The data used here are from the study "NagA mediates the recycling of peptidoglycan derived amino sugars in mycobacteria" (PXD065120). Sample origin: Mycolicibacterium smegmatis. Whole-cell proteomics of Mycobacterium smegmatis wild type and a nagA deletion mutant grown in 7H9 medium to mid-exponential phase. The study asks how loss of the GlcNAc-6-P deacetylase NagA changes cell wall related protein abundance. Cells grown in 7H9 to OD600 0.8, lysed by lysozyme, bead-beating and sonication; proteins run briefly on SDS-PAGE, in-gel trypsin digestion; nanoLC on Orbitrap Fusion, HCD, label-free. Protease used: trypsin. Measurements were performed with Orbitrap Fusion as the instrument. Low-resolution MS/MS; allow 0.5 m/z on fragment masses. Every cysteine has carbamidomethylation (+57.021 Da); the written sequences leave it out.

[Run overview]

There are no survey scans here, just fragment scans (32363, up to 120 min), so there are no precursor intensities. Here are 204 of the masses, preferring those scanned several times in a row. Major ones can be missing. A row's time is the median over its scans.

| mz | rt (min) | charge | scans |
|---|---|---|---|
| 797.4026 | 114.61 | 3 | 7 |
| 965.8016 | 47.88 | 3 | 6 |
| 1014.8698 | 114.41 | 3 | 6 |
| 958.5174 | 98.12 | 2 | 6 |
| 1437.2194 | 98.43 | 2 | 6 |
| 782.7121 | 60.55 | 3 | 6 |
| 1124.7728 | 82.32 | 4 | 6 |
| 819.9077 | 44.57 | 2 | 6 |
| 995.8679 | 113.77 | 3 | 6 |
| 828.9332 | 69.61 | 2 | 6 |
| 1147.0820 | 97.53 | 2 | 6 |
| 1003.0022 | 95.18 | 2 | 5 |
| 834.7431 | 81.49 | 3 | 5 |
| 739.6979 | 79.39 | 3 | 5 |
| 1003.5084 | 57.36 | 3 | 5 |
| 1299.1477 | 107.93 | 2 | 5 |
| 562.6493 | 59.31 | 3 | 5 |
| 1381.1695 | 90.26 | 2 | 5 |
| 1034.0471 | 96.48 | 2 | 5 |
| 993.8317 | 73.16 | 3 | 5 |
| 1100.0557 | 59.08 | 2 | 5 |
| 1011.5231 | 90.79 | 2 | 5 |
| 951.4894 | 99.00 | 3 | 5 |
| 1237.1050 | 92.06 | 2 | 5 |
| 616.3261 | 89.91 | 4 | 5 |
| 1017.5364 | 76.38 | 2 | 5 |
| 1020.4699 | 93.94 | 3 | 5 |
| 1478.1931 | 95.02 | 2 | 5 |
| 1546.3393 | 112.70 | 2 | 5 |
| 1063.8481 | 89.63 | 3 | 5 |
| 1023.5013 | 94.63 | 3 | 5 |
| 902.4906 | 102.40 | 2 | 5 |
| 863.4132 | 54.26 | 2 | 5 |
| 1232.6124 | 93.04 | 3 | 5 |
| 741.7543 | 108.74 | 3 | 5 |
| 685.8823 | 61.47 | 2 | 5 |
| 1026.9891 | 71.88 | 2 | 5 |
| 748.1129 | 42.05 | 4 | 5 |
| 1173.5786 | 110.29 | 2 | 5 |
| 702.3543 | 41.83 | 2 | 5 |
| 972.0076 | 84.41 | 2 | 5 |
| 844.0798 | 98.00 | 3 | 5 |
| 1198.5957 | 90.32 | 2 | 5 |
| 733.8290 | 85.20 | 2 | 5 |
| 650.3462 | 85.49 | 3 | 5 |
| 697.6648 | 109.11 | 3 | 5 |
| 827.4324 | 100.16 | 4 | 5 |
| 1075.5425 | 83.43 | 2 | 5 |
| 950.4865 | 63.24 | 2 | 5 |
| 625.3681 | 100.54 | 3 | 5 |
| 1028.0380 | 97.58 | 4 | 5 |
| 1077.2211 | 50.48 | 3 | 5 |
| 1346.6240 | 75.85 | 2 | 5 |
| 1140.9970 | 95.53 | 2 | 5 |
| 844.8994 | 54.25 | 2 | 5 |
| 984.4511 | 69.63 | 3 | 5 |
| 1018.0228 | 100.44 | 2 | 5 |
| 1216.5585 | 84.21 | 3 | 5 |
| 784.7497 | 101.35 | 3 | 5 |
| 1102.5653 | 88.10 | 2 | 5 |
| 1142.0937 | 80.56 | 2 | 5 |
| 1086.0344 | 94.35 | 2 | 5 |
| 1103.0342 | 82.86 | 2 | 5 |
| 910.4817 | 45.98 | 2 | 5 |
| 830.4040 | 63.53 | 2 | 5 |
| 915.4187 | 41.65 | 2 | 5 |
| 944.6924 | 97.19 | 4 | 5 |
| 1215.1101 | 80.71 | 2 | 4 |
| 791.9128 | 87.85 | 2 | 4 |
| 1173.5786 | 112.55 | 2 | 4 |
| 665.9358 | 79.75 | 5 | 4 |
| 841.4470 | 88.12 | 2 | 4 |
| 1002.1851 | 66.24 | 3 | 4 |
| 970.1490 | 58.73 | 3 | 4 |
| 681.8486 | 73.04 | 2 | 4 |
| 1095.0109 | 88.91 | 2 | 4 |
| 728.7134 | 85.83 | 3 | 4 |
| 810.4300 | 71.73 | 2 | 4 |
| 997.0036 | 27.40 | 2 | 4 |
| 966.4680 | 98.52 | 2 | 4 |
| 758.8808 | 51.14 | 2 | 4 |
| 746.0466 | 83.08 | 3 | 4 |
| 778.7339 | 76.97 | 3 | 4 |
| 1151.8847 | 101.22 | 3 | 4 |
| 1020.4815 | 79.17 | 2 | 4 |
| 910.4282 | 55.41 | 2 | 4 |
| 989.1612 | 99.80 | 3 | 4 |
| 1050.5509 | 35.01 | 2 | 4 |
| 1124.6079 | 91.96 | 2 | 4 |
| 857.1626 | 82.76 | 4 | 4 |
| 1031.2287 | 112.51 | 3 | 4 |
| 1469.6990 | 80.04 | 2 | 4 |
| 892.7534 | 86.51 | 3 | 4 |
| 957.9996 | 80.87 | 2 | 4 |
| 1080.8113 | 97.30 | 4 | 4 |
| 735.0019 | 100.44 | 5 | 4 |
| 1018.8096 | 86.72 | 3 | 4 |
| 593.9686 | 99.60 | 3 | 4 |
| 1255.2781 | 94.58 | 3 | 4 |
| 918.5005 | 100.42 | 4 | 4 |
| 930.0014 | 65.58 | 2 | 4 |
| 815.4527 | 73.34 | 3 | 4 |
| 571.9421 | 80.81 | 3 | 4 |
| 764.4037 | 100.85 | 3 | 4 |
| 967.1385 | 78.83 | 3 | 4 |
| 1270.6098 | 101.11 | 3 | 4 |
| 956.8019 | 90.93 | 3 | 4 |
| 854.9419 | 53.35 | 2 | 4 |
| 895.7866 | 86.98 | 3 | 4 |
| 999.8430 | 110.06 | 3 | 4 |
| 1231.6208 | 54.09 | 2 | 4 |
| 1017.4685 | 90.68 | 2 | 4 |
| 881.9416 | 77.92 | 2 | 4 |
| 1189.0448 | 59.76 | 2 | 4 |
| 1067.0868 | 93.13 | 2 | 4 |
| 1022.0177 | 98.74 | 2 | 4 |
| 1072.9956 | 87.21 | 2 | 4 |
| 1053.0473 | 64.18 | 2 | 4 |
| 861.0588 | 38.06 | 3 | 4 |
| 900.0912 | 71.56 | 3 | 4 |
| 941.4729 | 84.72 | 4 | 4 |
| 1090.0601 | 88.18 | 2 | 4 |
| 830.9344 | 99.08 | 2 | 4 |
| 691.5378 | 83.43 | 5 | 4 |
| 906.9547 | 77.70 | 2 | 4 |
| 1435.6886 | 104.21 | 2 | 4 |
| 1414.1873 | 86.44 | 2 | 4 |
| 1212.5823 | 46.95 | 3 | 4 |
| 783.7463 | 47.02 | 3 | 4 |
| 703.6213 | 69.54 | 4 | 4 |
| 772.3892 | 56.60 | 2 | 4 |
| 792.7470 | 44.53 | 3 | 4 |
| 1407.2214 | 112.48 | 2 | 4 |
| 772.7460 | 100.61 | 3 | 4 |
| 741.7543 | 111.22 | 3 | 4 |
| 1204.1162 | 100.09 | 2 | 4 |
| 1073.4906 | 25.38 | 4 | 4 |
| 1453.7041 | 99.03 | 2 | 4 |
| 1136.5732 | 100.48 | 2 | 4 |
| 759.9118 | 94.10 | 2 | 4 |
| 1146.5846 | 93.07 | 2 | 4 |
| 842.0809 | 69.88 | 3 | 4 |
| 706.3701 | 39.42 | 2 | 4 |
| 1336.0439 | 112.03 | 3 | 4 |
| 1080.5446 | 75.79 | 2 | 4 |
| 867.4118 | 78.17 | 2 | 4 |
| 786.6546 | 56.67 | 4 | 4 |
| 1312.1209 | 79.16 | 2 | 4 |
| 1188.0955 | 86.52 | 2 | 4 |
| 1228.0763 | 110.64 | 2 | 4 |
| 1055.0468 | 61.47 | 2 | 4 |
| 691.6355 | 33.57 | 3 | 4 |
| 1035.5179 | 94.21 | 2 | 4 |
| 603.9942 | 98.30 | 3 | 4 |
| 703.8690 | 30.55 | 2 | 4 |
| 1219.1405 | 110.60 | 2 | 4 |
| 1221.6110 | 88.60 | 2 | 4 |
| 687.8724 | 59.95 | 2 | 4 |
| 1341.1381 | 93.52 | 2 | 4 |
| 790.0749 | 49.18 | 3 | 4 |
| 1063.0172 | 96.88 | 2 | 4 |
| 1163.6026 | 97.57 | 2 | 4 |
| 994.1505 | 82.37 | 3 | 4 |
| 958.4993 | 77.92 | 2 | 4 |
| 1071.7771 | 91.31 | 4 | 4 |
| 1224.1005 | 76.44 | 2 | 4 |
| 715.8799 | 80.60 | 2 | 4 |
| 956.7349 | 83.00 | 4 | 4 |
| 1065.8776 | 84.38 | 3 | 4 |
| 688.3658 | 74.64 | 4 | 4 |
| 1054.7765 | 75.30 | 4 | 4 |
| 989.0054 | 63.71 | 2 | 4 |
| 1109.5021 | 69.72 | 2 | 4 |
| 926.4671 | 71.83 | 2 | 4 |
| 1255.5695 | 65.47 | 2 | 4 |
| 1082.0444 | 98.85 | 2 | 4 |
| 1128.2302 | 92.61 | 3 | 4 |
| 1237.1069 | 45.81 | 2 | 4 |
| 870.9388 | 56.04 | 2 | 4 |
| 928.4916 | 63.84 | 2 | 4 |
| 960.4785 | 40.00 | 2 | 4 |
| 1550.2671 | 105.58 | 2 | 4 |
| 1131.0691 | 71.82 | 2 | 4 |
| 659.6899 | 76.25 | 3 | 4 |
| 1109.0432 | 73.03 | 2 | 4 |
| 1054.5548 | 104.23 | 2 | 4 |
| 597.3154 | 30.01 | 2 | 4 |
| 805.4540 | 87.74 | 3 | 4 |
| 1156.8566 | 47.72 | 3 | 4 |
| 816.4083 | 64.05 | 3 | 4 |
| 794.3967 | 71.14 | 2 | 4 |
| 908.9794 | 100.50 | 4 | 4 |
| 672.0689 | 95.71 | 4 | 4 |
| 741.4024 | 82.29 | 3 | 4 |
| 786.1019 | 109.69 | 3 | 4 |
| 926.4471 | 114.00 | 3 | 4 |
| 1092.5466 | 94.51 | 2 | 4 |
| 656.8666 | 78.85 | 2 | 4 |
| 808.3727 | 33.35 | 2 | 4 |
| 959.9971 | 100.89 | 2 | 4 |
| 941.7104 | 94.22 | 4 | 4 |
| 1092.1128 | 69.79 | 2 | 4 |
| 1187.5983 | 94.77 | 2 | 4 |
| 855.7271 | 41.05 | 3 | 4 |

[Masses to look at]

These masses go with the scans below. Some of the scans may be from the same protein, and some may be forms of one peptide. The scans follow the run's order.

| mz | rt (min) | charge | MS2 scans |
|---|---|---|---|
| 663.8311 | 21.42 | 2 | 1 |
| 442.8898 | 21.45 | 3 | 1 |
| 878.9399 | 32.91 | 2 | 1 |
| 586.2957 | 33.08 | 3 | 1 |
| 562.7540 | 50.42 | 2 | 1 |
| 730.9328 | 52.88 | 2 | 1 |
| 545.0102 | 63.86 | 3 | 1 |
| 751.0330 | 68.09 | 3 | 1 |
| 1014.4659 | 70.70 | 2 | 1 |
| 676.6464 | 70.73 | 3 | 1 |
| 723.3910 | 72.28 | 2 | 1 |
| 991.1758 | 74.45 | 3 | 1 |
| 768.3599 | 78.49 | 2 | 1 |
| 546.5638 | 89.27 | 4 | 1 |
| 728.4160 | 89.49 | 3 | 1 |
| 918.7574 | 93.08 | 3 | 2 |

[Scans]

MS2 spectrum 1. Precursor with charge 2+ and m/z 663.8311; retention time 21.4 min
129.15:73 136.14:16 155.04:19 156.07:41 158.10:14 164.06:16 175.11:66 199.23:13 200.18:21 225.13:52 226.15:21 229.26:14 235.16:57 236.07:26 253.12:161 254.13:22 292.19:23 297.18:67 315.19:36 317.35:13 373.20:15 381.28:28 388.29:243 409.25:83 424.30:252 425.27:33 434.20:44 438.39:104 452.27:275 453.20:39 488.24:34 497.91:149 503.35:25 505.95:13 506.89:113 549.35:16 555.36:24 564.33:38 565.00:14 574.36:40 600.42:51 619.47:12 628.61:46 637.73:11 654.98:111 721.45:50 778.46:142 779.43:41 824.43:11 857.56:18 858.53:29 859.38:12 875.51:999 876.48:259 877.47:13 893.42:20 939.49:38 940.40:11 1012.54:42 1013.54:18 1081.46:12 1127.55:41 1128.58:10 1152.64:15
Assignments:
y1 175.11
b2 200.18
b3-H2O 297.18
b3 315.19
y4 388.29
a4 424.30
b4-H2O 434.20
y9^2 438.39
b4 452.27
b4+i 453.20
y10-H2O^2 497.91
y5 503.35
y10^2 506.89
b5 549.35
y11^2 564.33
y6 574.36
p-H2O^2 654.98
y7 721.45
y8 778.46
y8+i 779.43
b8 824.43
y9-NH3 858.53
y9-NH3+i 859.38
y9 875.51
y9+i 876.48
b9 939.49
b9+i 940.40
y10 1012.54
y10+i 1013.54
y11 1127.55
y11+i 1128.58
Best hit: AKDHPGFADAAAR
Conf.: very high, 99%

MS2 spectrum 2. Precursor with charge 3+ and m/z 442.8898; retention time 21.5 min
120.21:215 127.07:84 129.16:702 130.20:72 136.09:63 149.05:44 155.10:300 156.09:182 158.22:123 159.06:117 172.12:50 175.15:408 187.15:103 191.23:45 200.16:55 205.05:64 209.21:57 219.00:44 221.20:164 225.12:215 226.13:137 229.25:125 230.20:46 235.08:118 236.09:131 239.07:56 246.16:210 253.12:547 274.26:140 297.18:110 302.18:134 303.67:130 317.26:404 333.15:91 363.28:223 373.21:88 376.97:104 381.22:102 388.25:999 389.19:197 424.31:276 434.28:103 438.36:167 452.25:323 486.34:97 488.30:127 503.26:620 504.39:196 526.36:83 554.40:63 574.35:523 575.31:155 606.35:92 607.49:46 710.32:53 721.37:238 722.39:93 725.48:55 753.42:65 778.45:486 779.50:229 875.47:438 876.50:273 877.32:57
The same neutral mass as scan 1, in a different charge state and at about the same time. Recurring here: that scan's y1, y4, y5, y6, y7, y8, y9 and y9^2.
Assignments:
imm F 120.21
b3^2 158.22
a2 172.12
y1 175.15
b2 200.16
y2 246.16
b3-H2O 297.18
b6^2 303.67
y3 317.26
y4 388.25
y4+i 389.19
b4-H2O 434.28
y9^2 438.36
b4 452.25
y5 503.26
y5+i 504.39
y6 574.35
y6+i 575.31
b6 606.35
b6+i 607.49
y7 721.37
y7+i 722.39
b7 753.42
y8 778.45
y8+i 779.50
y9 875.47
y9+i 876.50
Best hit: AKDHPGFADAAAR
Conf.: very high, 99%

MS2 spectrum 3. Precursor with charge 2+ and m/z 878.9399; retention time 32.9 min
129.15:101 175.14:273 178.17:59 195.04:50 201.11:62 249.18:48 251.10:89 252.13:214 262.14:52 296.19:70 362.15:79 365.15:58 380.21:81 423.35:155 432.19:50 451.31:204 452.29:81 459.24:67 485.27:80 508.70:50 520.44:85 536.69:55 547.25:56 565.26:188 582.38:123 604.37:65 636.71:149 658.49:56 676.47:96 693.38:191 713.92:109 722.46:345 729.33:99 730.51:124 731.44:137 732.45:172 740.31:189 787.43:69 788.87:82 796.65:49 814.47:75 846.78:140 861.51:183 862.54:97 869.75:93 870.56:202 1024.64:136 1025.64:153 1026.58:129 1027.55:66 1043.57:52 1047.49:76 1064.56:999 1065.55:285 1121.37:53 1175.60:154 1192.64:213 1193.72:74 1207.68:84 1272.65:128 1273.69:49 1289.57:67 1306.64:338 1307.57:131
Assignments:
y1 175.14
b2 201.11
y2 262.14
b3-H2O 296.19
a4 423.35
b4 451.31
b4+i 452.29
b5-H2O 547.25
b5 565.26
b6-NH3 676.47
b6 693.38
y14^2 722.46
y8 740.31
y11-NH3 1047.49
y11 1064.56
y11+i 1065.55
y12-NH3 1175.60
y12 1192.64
y12+i 1193.72
y13-NH3 1289.57
y13 1306.64
y13+i 1307.57
Best hit: LSIHNQPNLGGSGGYSR
Conf.: very high, 99%

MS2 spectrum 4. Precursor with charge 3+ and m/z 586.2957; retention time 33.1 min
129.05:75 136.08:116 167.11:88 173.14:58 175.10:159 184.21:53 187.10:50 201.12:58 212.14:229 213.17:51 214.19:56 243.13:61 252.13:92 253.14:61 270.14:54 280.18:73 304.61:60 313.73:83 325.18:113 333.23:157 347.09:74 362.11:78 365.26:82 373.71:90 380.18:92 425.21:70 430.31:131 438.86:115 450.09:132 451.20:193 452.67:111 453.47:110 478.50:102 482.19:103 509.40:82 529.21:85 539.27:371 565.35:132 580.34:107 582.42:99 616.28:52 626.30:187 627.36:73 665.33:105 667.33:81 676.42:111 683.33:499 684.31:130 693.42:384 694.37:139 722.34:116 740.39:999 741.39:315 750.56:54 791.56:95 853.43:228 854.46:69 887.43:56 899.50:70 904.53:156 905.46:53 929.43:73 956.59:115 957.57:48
Same neutral mass as scan 3, in a different charge state and at about the same time. The peaks in common include that scan's b2, b4, b5, b6, y1 and y8.
Assignments:
imm Y 136.08
a2 173.14
y1 175.10
b2 201.12
y5^2 270.14
y6^2 313.73
y3 425.21
b4 451.20
b8^2 452.67
y4 482.19
b9^2 509.40
y5 539.27
b5 565.35
p-H2O^3 580.34
y6 626.30
y6+i 627.36
y7-H2O 665.33
b14^2 667.33
b6-NH3 676.42
y7 683.33
y7+i 684.31
b6 693.42
b6+i 694.37
y14^2 or y8-H2O 722.34
y8 740.39
y8+i 741.39
y9 853.43
y9+i 854.46
b8-NH3 887.43
b8 904.53
b8+i 905.46
Best hit: LSIHNQPNLGGSGGYSR
Conf.: very high, 99%

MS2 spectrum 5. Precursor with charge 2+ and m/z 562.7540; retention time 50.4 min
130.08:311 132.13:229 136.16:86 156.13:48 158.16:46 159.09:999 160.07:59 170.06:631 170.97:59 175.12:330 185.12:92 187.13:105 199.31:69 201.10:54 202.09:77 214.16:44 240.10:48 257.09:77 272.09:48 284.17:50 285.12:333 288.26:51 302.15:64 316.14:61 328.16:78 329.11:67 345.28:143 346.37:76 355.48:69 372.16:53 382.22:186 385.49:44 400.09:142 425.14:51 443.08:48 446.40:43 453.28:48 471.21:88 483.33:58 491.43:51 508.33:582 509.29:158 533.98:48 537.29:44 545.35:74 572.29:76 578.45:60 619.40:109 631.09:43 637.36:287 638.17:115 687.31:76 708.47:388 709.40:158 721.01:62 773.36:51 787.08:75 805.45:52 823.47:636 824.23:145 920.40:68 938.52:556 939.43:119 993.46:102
Assignments:
imm Y 136.16
y1-NH3 158.16
y1 175.12
b2-H2O 284.17
y2 288.26
b2 302.15
y3-NH3 328.16
y3 345.28
b4-NH3 471.21
y4 508.33
y4+i 509.29
y5-H2O 619.40
y5 637.36
y5+i 638.17
y6 708.47
y6+i 709.40
y7-H2O 805.45
y7 823.47
y8-H2O 920.40
y8 938.52
y8+i 939.43
Best hit: WDDAEYGLR
Conf.: very high, 99%

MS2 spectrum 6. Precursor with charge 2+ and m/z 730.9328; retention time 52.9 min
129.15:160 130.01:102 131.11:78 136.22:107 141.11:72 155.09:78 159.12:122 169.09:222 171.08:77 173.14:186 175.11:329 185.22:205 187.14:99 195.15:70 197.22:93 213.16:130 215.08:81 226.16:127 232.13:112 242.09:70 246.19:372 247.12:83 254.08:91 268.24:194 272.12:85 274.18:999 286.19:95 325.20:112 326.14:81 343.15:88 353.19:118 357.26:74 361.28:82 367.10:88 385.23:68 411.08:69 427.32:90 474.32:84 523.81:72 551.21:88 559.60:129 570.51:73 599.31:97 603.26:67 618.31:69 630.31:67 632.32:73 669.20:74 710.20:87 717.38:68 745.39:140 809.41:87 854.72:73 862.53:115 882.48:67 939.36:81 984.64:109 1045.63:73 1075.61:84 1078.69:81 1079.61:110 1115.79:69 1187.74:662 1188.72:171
Assignments:
y1 175.11
a2 185.22
b2-H2O 195.15
b2 213.16
y2 274.18
y5 599.31
b8 862.53
y8 882.48
b11 1187.74
b11+i 1188.72
Best hit: VILPRPGEPLDVR
Conf.: very high, 99%

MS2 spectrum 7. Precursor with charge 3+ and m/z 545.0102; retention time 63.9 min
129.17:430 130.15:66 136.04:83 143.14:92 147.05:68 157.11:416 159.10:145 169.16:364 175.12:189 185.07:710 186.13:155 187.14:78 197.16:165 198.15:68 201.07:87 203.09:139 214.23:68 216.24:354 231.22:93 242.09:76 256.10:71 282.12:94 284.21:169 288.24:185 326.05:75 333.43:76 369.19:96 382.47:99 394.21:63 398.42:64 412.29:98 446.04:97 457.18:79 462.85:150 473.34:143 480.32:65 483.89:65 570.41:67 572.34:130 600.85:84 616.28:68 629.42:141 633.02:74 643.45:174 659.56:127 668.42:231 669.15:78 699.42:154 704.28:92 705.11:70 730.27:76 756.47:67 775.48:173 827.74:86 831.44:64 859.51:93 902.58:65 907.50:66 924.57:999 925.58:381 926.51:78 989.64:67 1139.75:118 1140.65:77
Assignments:
a2 or y1-H2O 157.11
y1 175.12
b2 185.07
y13^3 446.04
y9^2 462.85
y4 473.34
y14^3 483.89
y11^2 570.41
y5 572.34
y6 643.45
y13-H2O^2 659.56
y13^2 668.42
b15^2 730.27
y7 756.47
y8 827.74
b9-H2O 859.51
y9-NH3 907.50
y9 924.57
y9+i 925.58
y11 1139.75
y11+i 1140.65
Best hit: IAIPVSKPAIAVNLAR
Conf.: very high, 99%

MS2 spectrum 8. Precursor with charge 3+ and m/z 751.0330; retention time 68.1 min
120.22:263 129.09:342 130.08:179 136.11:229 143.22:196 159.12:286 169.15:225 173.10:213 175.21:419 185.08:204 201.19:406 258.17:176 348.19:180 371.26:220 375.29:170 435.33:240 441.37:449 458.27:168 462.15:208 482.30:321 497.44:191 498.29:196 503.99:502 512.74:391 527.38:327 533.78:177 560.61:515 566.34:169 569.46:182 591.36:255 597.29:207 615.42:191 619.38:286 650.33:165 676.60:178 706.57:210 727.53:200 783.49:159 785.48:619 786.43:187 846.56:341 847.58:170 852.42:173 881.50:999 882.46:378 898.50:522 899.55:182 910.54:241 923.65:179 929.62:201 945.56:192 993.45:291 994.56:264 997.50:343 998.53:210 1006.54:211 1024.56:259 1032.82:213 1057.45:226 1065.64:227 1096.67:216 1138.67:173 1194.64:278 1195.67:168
Assignments:
imm F 120.22
a2 143.22
y1 175.21
b7^2 348.19
y3 435.33
b9^2 441.37
b6 566.34
y5 591.36
b9 881.50
b9+i 882.46
y8 910.54
y9 1057.45
b11 1065.64
b12 1194.64
b12+i 1195.67
Best hit: LGRPAAEADLAEFGM[Oxidation]DGVLM[Oxidation]R
Conf.: very high, 99%

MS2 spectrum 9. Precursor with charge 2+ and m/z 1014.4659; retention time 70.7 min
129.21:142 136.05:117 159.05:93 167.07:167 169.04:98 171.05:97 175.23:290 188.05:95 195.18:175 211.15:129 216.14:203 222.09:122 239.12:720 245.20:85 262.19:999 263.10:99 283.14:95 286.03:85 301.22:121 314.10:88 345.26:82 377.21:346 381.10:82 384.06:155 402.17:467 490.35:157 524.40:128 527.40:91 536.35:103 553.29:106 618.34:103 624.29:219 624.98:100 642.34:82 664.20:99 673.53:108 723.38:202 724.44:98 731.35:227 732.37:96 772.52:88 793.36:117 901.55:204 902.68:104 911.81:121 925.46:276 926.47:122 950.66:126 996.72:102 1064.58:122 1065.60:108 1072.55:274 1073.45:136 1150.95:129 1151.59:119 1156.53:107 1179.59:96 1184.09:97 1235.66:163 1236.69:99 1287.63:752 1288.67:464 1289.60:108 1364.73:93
Assignments:
imm Y 136.05
y1 175.23
a2 211.15
b2 239.12
y3 345.26
b3 402.17
y5 553.29
y11^2 618.34
y6 624.29
b5 664.20
y7 723.38
y7+i 724.44
b6 793.36
y9 925.46
y9+i 926.47
y10 1072.55
y10+i 1073.45
y11 1235.66
y11+i 1236.69
b10-H2O 1287.63
b10-H2O+i 1288.67
y12 1364.73
Best hit: THYFDEYFSDVAHAGIR
Conf.: very high, 99%

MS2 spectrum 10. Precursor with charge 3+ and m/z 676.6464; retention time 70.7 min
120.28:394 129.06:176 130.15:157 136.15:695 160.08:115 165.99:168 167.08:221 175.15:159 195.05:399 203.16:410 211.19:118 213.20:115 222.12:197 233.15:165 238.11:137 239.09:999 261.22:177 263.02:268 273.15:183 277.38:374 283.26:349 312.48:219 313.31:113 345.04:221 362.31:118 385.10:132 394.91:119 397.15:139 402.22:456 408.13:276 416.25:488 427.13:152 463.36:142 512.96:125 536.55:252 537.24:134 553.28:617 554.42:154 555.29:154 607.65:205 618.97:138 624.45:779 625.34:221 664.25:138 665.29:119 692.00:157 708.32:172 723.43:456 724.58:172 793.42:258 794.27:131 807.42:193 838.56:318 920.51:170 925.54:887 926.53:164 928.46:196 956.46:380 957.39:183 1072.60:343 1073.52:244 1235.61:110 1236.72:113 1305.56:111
The same neutral mass as scan 9, in a different charge state and at about the same time. Shared peaks include that scan's y1, y3, y5, y6, y7, y9, y10 and y11.
Assignments:
imm Y 136.15
y1 175.15
a2 211.19
b2 239.09
y5^2 277.38
y3 345.04
y7^2 362.31
b6^2 397.15
b3 402.22
y4 416.25
y9^2 463.36
y10^2 or y14-H2O^3 537.24
y5 553.28
y5+i 554.42
y6 624.45
y6+i 625.34
b5 664.25
y7 723.43
y7+i 724.58
b6 793.42
b6+i 794.27
y8 838.56
y9 925.54
y9+i 926.53
a7 928.46
b7 956.46
b7+i 957.39
y10 1072.60
y10+i 1073.52
y11 1235.61
b10 1305.56
Best hit: THYFDEYFSDVAHAGIR
Conf.: very high, 99%

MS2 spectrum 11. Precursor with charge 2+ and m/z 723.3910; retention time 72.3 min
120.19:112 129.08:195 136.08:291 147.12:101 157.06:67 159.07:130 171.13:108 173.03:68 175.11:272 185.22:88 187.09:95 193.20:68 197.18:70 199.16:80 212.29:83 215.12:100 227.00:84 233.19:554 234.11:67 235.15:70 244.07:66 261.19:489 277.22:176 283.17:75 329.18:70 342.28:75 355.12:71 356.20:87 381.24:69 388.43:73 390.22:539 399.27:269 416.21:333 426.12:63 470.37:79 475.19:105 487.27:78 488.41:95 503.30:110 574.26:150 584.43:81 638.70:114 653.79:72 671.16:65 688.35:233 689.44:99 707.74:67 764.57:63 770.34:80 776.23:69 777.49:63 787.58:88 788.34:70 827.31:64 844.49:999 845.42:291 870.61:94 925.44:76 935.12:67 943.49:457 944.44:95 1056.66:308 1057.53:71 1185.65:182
Assignments:
imm F 120.19
y1-H2O 157.06
y1 175.11
a2 233.19
b2 261.19
b3 390.22
y4-NH3 399.27
y4 416.21
y5-NH3 470.37
y5 487.27
b4 503.30
y6 574.26
b5-H2O or y12-H2O^2 584.43
y7 688.35
y7+i 689.44
y8-NH3 770.34
y8 787.58
y9-NH3 827.31
y9 844.49
y9+i 845.42
y10-H2O 925.44
y10 943.49
y10+i 944.44
y11 1056.66
y11+i 1057.53
y12 1185.65
Best hit: LFELVGVNSAPGSR
Conf.: very high, 99%

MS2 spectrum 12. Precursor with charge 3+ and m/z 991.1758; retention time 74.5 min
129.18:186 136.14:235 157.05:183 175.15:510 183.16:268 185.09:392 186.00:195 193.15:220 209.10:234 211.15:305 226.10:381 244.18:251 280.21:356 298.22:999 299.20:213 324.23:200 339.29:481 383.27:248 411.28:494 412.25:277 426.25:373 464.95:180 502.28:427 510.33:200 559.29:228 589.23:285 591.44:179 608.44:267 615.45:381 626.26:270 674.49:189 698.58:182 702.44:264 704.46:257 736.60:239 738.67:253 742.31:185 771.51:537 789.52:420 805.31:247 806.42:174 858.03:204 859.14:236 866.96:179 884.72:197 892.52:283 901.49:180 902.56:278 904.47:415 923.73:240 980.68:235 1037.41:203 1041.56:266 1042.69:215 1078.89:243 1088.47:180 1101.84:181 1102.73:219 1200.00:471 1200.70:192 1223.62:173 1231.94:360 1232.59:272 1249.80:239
Assignments:
a2 or y1-H2O 157.05
y1 175.15
b2 185.09
b3-H2O 280.21
b3 298.22
a4 383.27
b4 411.28
b5 510.33
y6 674.49
y13^2 738.67
y7 805.31
y15-H2O^2 858.03
y15^2 866.96
y8 904.47
y16^2 923.73
y17^2 980.68
y18^2 1037.41
y9 1041.56
y9+i 1042.69
y22^2 1231.94
Best hit: SPILVGGQM[Oxidation]LNLQEPSHLHVMGEVVDR
Conf.: very high, 99%

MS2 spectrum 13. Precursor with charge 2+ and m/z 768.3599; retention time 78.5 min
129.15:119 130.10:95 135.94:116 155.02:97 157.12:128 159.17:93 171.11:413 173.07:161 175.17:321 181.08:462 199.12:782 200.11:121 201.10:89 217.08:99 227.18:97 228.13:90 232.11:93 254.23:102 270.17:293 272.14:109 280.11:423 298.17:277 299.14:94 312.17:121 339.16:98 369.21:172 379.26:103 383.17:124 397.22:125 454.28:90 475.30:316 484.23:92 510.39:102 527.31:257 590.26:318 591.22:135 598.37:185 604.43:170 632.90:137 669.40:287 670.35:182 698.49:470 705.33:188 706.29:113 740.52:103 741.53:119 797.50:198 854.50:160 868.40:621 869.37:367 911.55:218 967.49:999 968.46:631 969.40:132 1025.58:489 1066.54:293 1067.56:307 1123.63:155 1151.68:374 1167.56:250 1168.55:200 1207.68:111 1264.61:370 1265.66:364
Assignments:
b2-H2O 155.02
y1-H2O 157.12
imm W 159.17
b2 173.07
y1 175.17
b3-H2O 254.23
b3 272.14
b4 369.21
y3 475.30
y7^2 484.23
y4 590.26
y4+i 591.22
y10^2 632.90
y5 705.33
y5+i 706.29
y6 868.40
y6+i 869.37
y7 967.49
y7+i 968.46
y8 1066.54
y9 1167.56
y9+i 1168.55
y10 1264.61
y10+i 1265.66
Best hit: DGVPTVVYDDWNR
Conf.: very high, 99%

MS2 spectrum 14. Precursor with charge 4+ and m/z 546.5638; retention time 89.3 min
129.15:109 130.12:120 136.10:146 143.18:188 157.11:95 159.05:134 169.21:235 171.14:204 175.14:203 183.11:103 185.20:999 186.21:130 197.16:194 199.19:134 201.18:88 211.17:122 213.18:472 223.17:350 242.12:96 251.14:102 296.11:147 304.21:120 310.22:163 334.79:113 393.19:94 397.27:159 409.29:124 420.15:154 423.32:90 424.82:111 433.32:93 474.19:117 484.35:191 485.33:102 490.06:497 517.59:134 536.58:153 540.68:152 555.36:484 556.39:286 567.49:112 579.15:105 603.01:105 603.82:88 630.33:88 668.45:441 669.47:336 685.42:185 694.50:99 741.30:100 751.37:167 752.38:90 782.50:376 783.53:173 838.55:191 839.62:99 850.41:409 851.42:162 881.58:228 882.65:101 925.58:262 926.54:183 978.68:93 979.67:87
Assignments:
y1-H2O 129.15
y1-NH3 130.12
imm W 159.05
a2 185.20
y3^2 199.19
b2 213.18
y6^2 334.79
y3 397.27
y4 484.35
y5 555.36
b6 567.49
y6 668.45
y8 838.55
y8+i 839.62
b17^2 850.41
y9 925.58
y9+i 926.54
Best hit: LVVAALHWDGPVSGLIASHLK
Conf.: very high, 99%

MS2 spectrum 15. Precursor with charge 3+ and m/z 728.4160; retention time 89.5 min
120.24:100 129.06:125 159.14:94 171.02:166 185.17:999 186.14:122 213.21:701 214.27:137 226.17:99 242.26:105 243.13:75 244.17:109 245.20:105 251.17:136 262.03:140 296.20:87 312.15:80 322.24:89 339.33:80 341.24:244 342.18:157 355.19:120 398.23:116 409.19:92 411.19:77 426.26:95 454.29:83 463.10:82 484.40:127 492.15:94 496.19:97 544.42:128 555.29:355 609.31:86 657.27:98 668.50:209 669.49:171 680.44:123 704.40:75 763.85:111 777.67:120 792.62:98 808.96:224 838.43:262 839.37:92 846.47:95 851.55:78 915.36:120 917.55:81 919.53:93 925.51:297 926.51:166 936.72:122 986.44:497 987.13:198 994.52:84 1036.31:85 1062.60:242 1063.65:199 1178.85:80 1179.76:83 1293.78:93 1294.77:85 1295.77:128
Same neutral mass as scan 14, in a different charge state and at about the same time. Recurring here: that scan's b2, y4, y5, y6, y8 and y9.
Assignments:
y1-H2O 129.06
imm W 159.14
a2 185.17
b2 213.21
y2-H2O 242.26
b3 312.15
b5 454.29
y4 484.40
y5 555.29
y6 668.50
b7 704.40
y15^2 808.96
y8 838.43
y8+i 839.37
y9 925.51
y9+i 926.51
y18^2 936.72
y19^2 986.44
b10 1062.60
b10+i 1063.65
y12 1178.85
y13 1293.78
y13+i 1294.77
Best hit: LVVAALHWDGPVSGLIASHLK
Conf.: very high, 99%

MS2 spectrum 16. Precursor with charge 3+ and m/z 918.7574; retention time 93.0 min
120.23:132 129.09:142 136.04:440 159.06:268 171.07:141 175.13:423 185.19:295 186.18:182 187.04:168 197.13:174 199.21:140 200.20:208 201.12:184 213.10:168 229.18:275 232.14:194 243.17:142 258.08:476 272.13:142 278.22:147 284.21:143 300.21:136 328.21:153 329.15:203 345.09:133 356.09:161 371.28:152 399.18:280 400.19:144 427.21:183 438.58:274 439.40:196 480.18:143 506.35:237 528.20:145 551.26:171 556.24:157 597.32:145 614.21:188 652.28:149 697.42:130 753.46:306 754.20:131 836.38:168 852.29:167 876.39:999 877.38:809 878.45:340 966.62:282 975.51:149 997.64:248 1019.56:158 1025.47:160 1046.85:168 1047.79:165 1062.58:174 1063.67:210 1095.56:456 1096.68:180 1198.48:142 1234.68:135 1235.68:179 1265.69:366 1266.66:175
Assignments:
imm W 159.06
y1 175.13
y2-NH3 or b5^2 229.18
b3 258.08
b4 329.15
y4 506.35
y8 876.39
y9 975.51
Best hit: ADAAQWLSEHGWQVEAVPSADEMAR
Conf.: high, 90%

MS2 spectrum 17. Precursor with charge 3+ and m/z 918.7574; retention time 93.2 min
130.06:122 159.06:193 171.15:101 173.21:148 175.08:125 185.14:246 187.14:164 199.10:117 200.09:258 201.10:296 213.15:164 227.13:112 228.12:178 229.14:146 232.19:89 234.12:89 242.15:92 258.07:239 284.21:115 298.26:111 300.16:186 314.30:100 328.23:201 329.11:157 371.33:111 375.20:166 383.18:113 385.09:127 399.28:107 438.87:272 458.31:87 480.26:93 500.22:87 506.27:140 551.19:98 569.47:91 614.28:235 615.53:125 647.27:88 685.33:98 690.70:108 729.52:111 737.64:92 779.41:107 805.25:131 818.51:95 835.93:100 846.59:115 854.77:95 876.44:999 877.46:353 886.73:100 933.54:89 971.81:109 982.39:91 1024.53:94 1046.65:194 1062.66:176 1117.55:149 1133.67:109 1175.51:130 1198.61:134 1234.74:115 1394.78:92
The same precursor as scan 16 and at about the same time. Recurring here: that scan's b3, y1, y4 and y8.
Assignments:
y1 175.08
b2 187.14
y2-H2O 228.12
b3 258.07
y8^2 438.87
y4 506.27
y7 779.41
b15^2 854.77
y8 876.44
y8+i 877.46
y10 1046.65
y11 1175.51
Best hit: ADAAQWLSEHGWQVEAVPSADEMAR
Conf.: high, 90%

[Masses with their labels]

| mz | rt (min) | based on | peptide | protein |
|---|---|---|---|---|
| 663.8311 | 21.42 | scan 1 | AKDHPGFADAAAR | glfT2 |
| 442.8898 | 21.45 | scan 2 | AKDHPGFADAAAR | glfT2 |
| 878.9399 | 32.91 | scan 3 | LSIHNQPNLGGSGGYSR | glfT2 |
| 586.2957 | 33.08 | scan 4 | LSIHNQPNLGGSGGYSR | glfT2 |
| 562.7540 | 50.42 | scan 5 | WDDAEYGLR | glfT2 |
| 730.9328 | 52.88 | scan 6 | VILPRPGEPLDVR | glfT2 |
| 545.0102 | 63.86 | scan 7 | IAIPVSKPAIAVNLAR | glfT2 |
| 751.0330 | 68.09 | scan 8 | LGRPAAEADLAEFGM[Oxidation]DGVLM[Oxidation]R | MSMEG_0093 |
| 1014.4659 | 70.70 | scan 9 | THYFDEYFSDVAHAGIR | MSMEG_0093 |
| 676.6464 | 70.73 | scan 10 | THYFDEYFSDVAHAGIR | MSMEG_0093 |
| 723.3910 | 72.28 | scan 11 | LFELVGVNSAPGSR | MSMEG_0093 |
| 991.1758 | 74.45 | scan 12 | SPILVGGQM[Oxidation]LNLQEPSHLHVMGEVVDR | glfT2 |
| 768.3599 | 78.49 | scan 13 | DGVPTVVYDDWNR | Sulfurtransferase (A0QXB3) |
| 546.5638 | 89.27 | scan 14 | LVVAALHWDGPVSGLIASHLK | glfT2 |
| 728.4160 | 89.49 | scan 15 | LVVAALHWDGPVSGLIASHLK | glfT2 |
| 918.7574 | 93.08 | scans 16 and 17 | ADAAQWLSEHGWQVEAVPSADEMAR | MSMEG_0093 |

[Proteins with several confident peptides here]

- Scans 1, 2, 3, 4, 5, 6, 7, 12, 14 and 15: 7 peptides of Galactofuranosyltransferase GlfT2 (glfT2, A0R628). These scans cover residues 23-35, 216-228, 233-249, 289-315, 382-390, 430-450 and 522-537 of its 646 residues.
- Scans 8, 9, 10, 11, 16 and 17: 4 peptides of Putative S-adenosyl-L-methionine-dependent methyltransferase MSMEG_0093 (MSMEG_0093, A0QNM1). These scans cover residues 90-106, 202-215 and 264-309 of its 317 residues.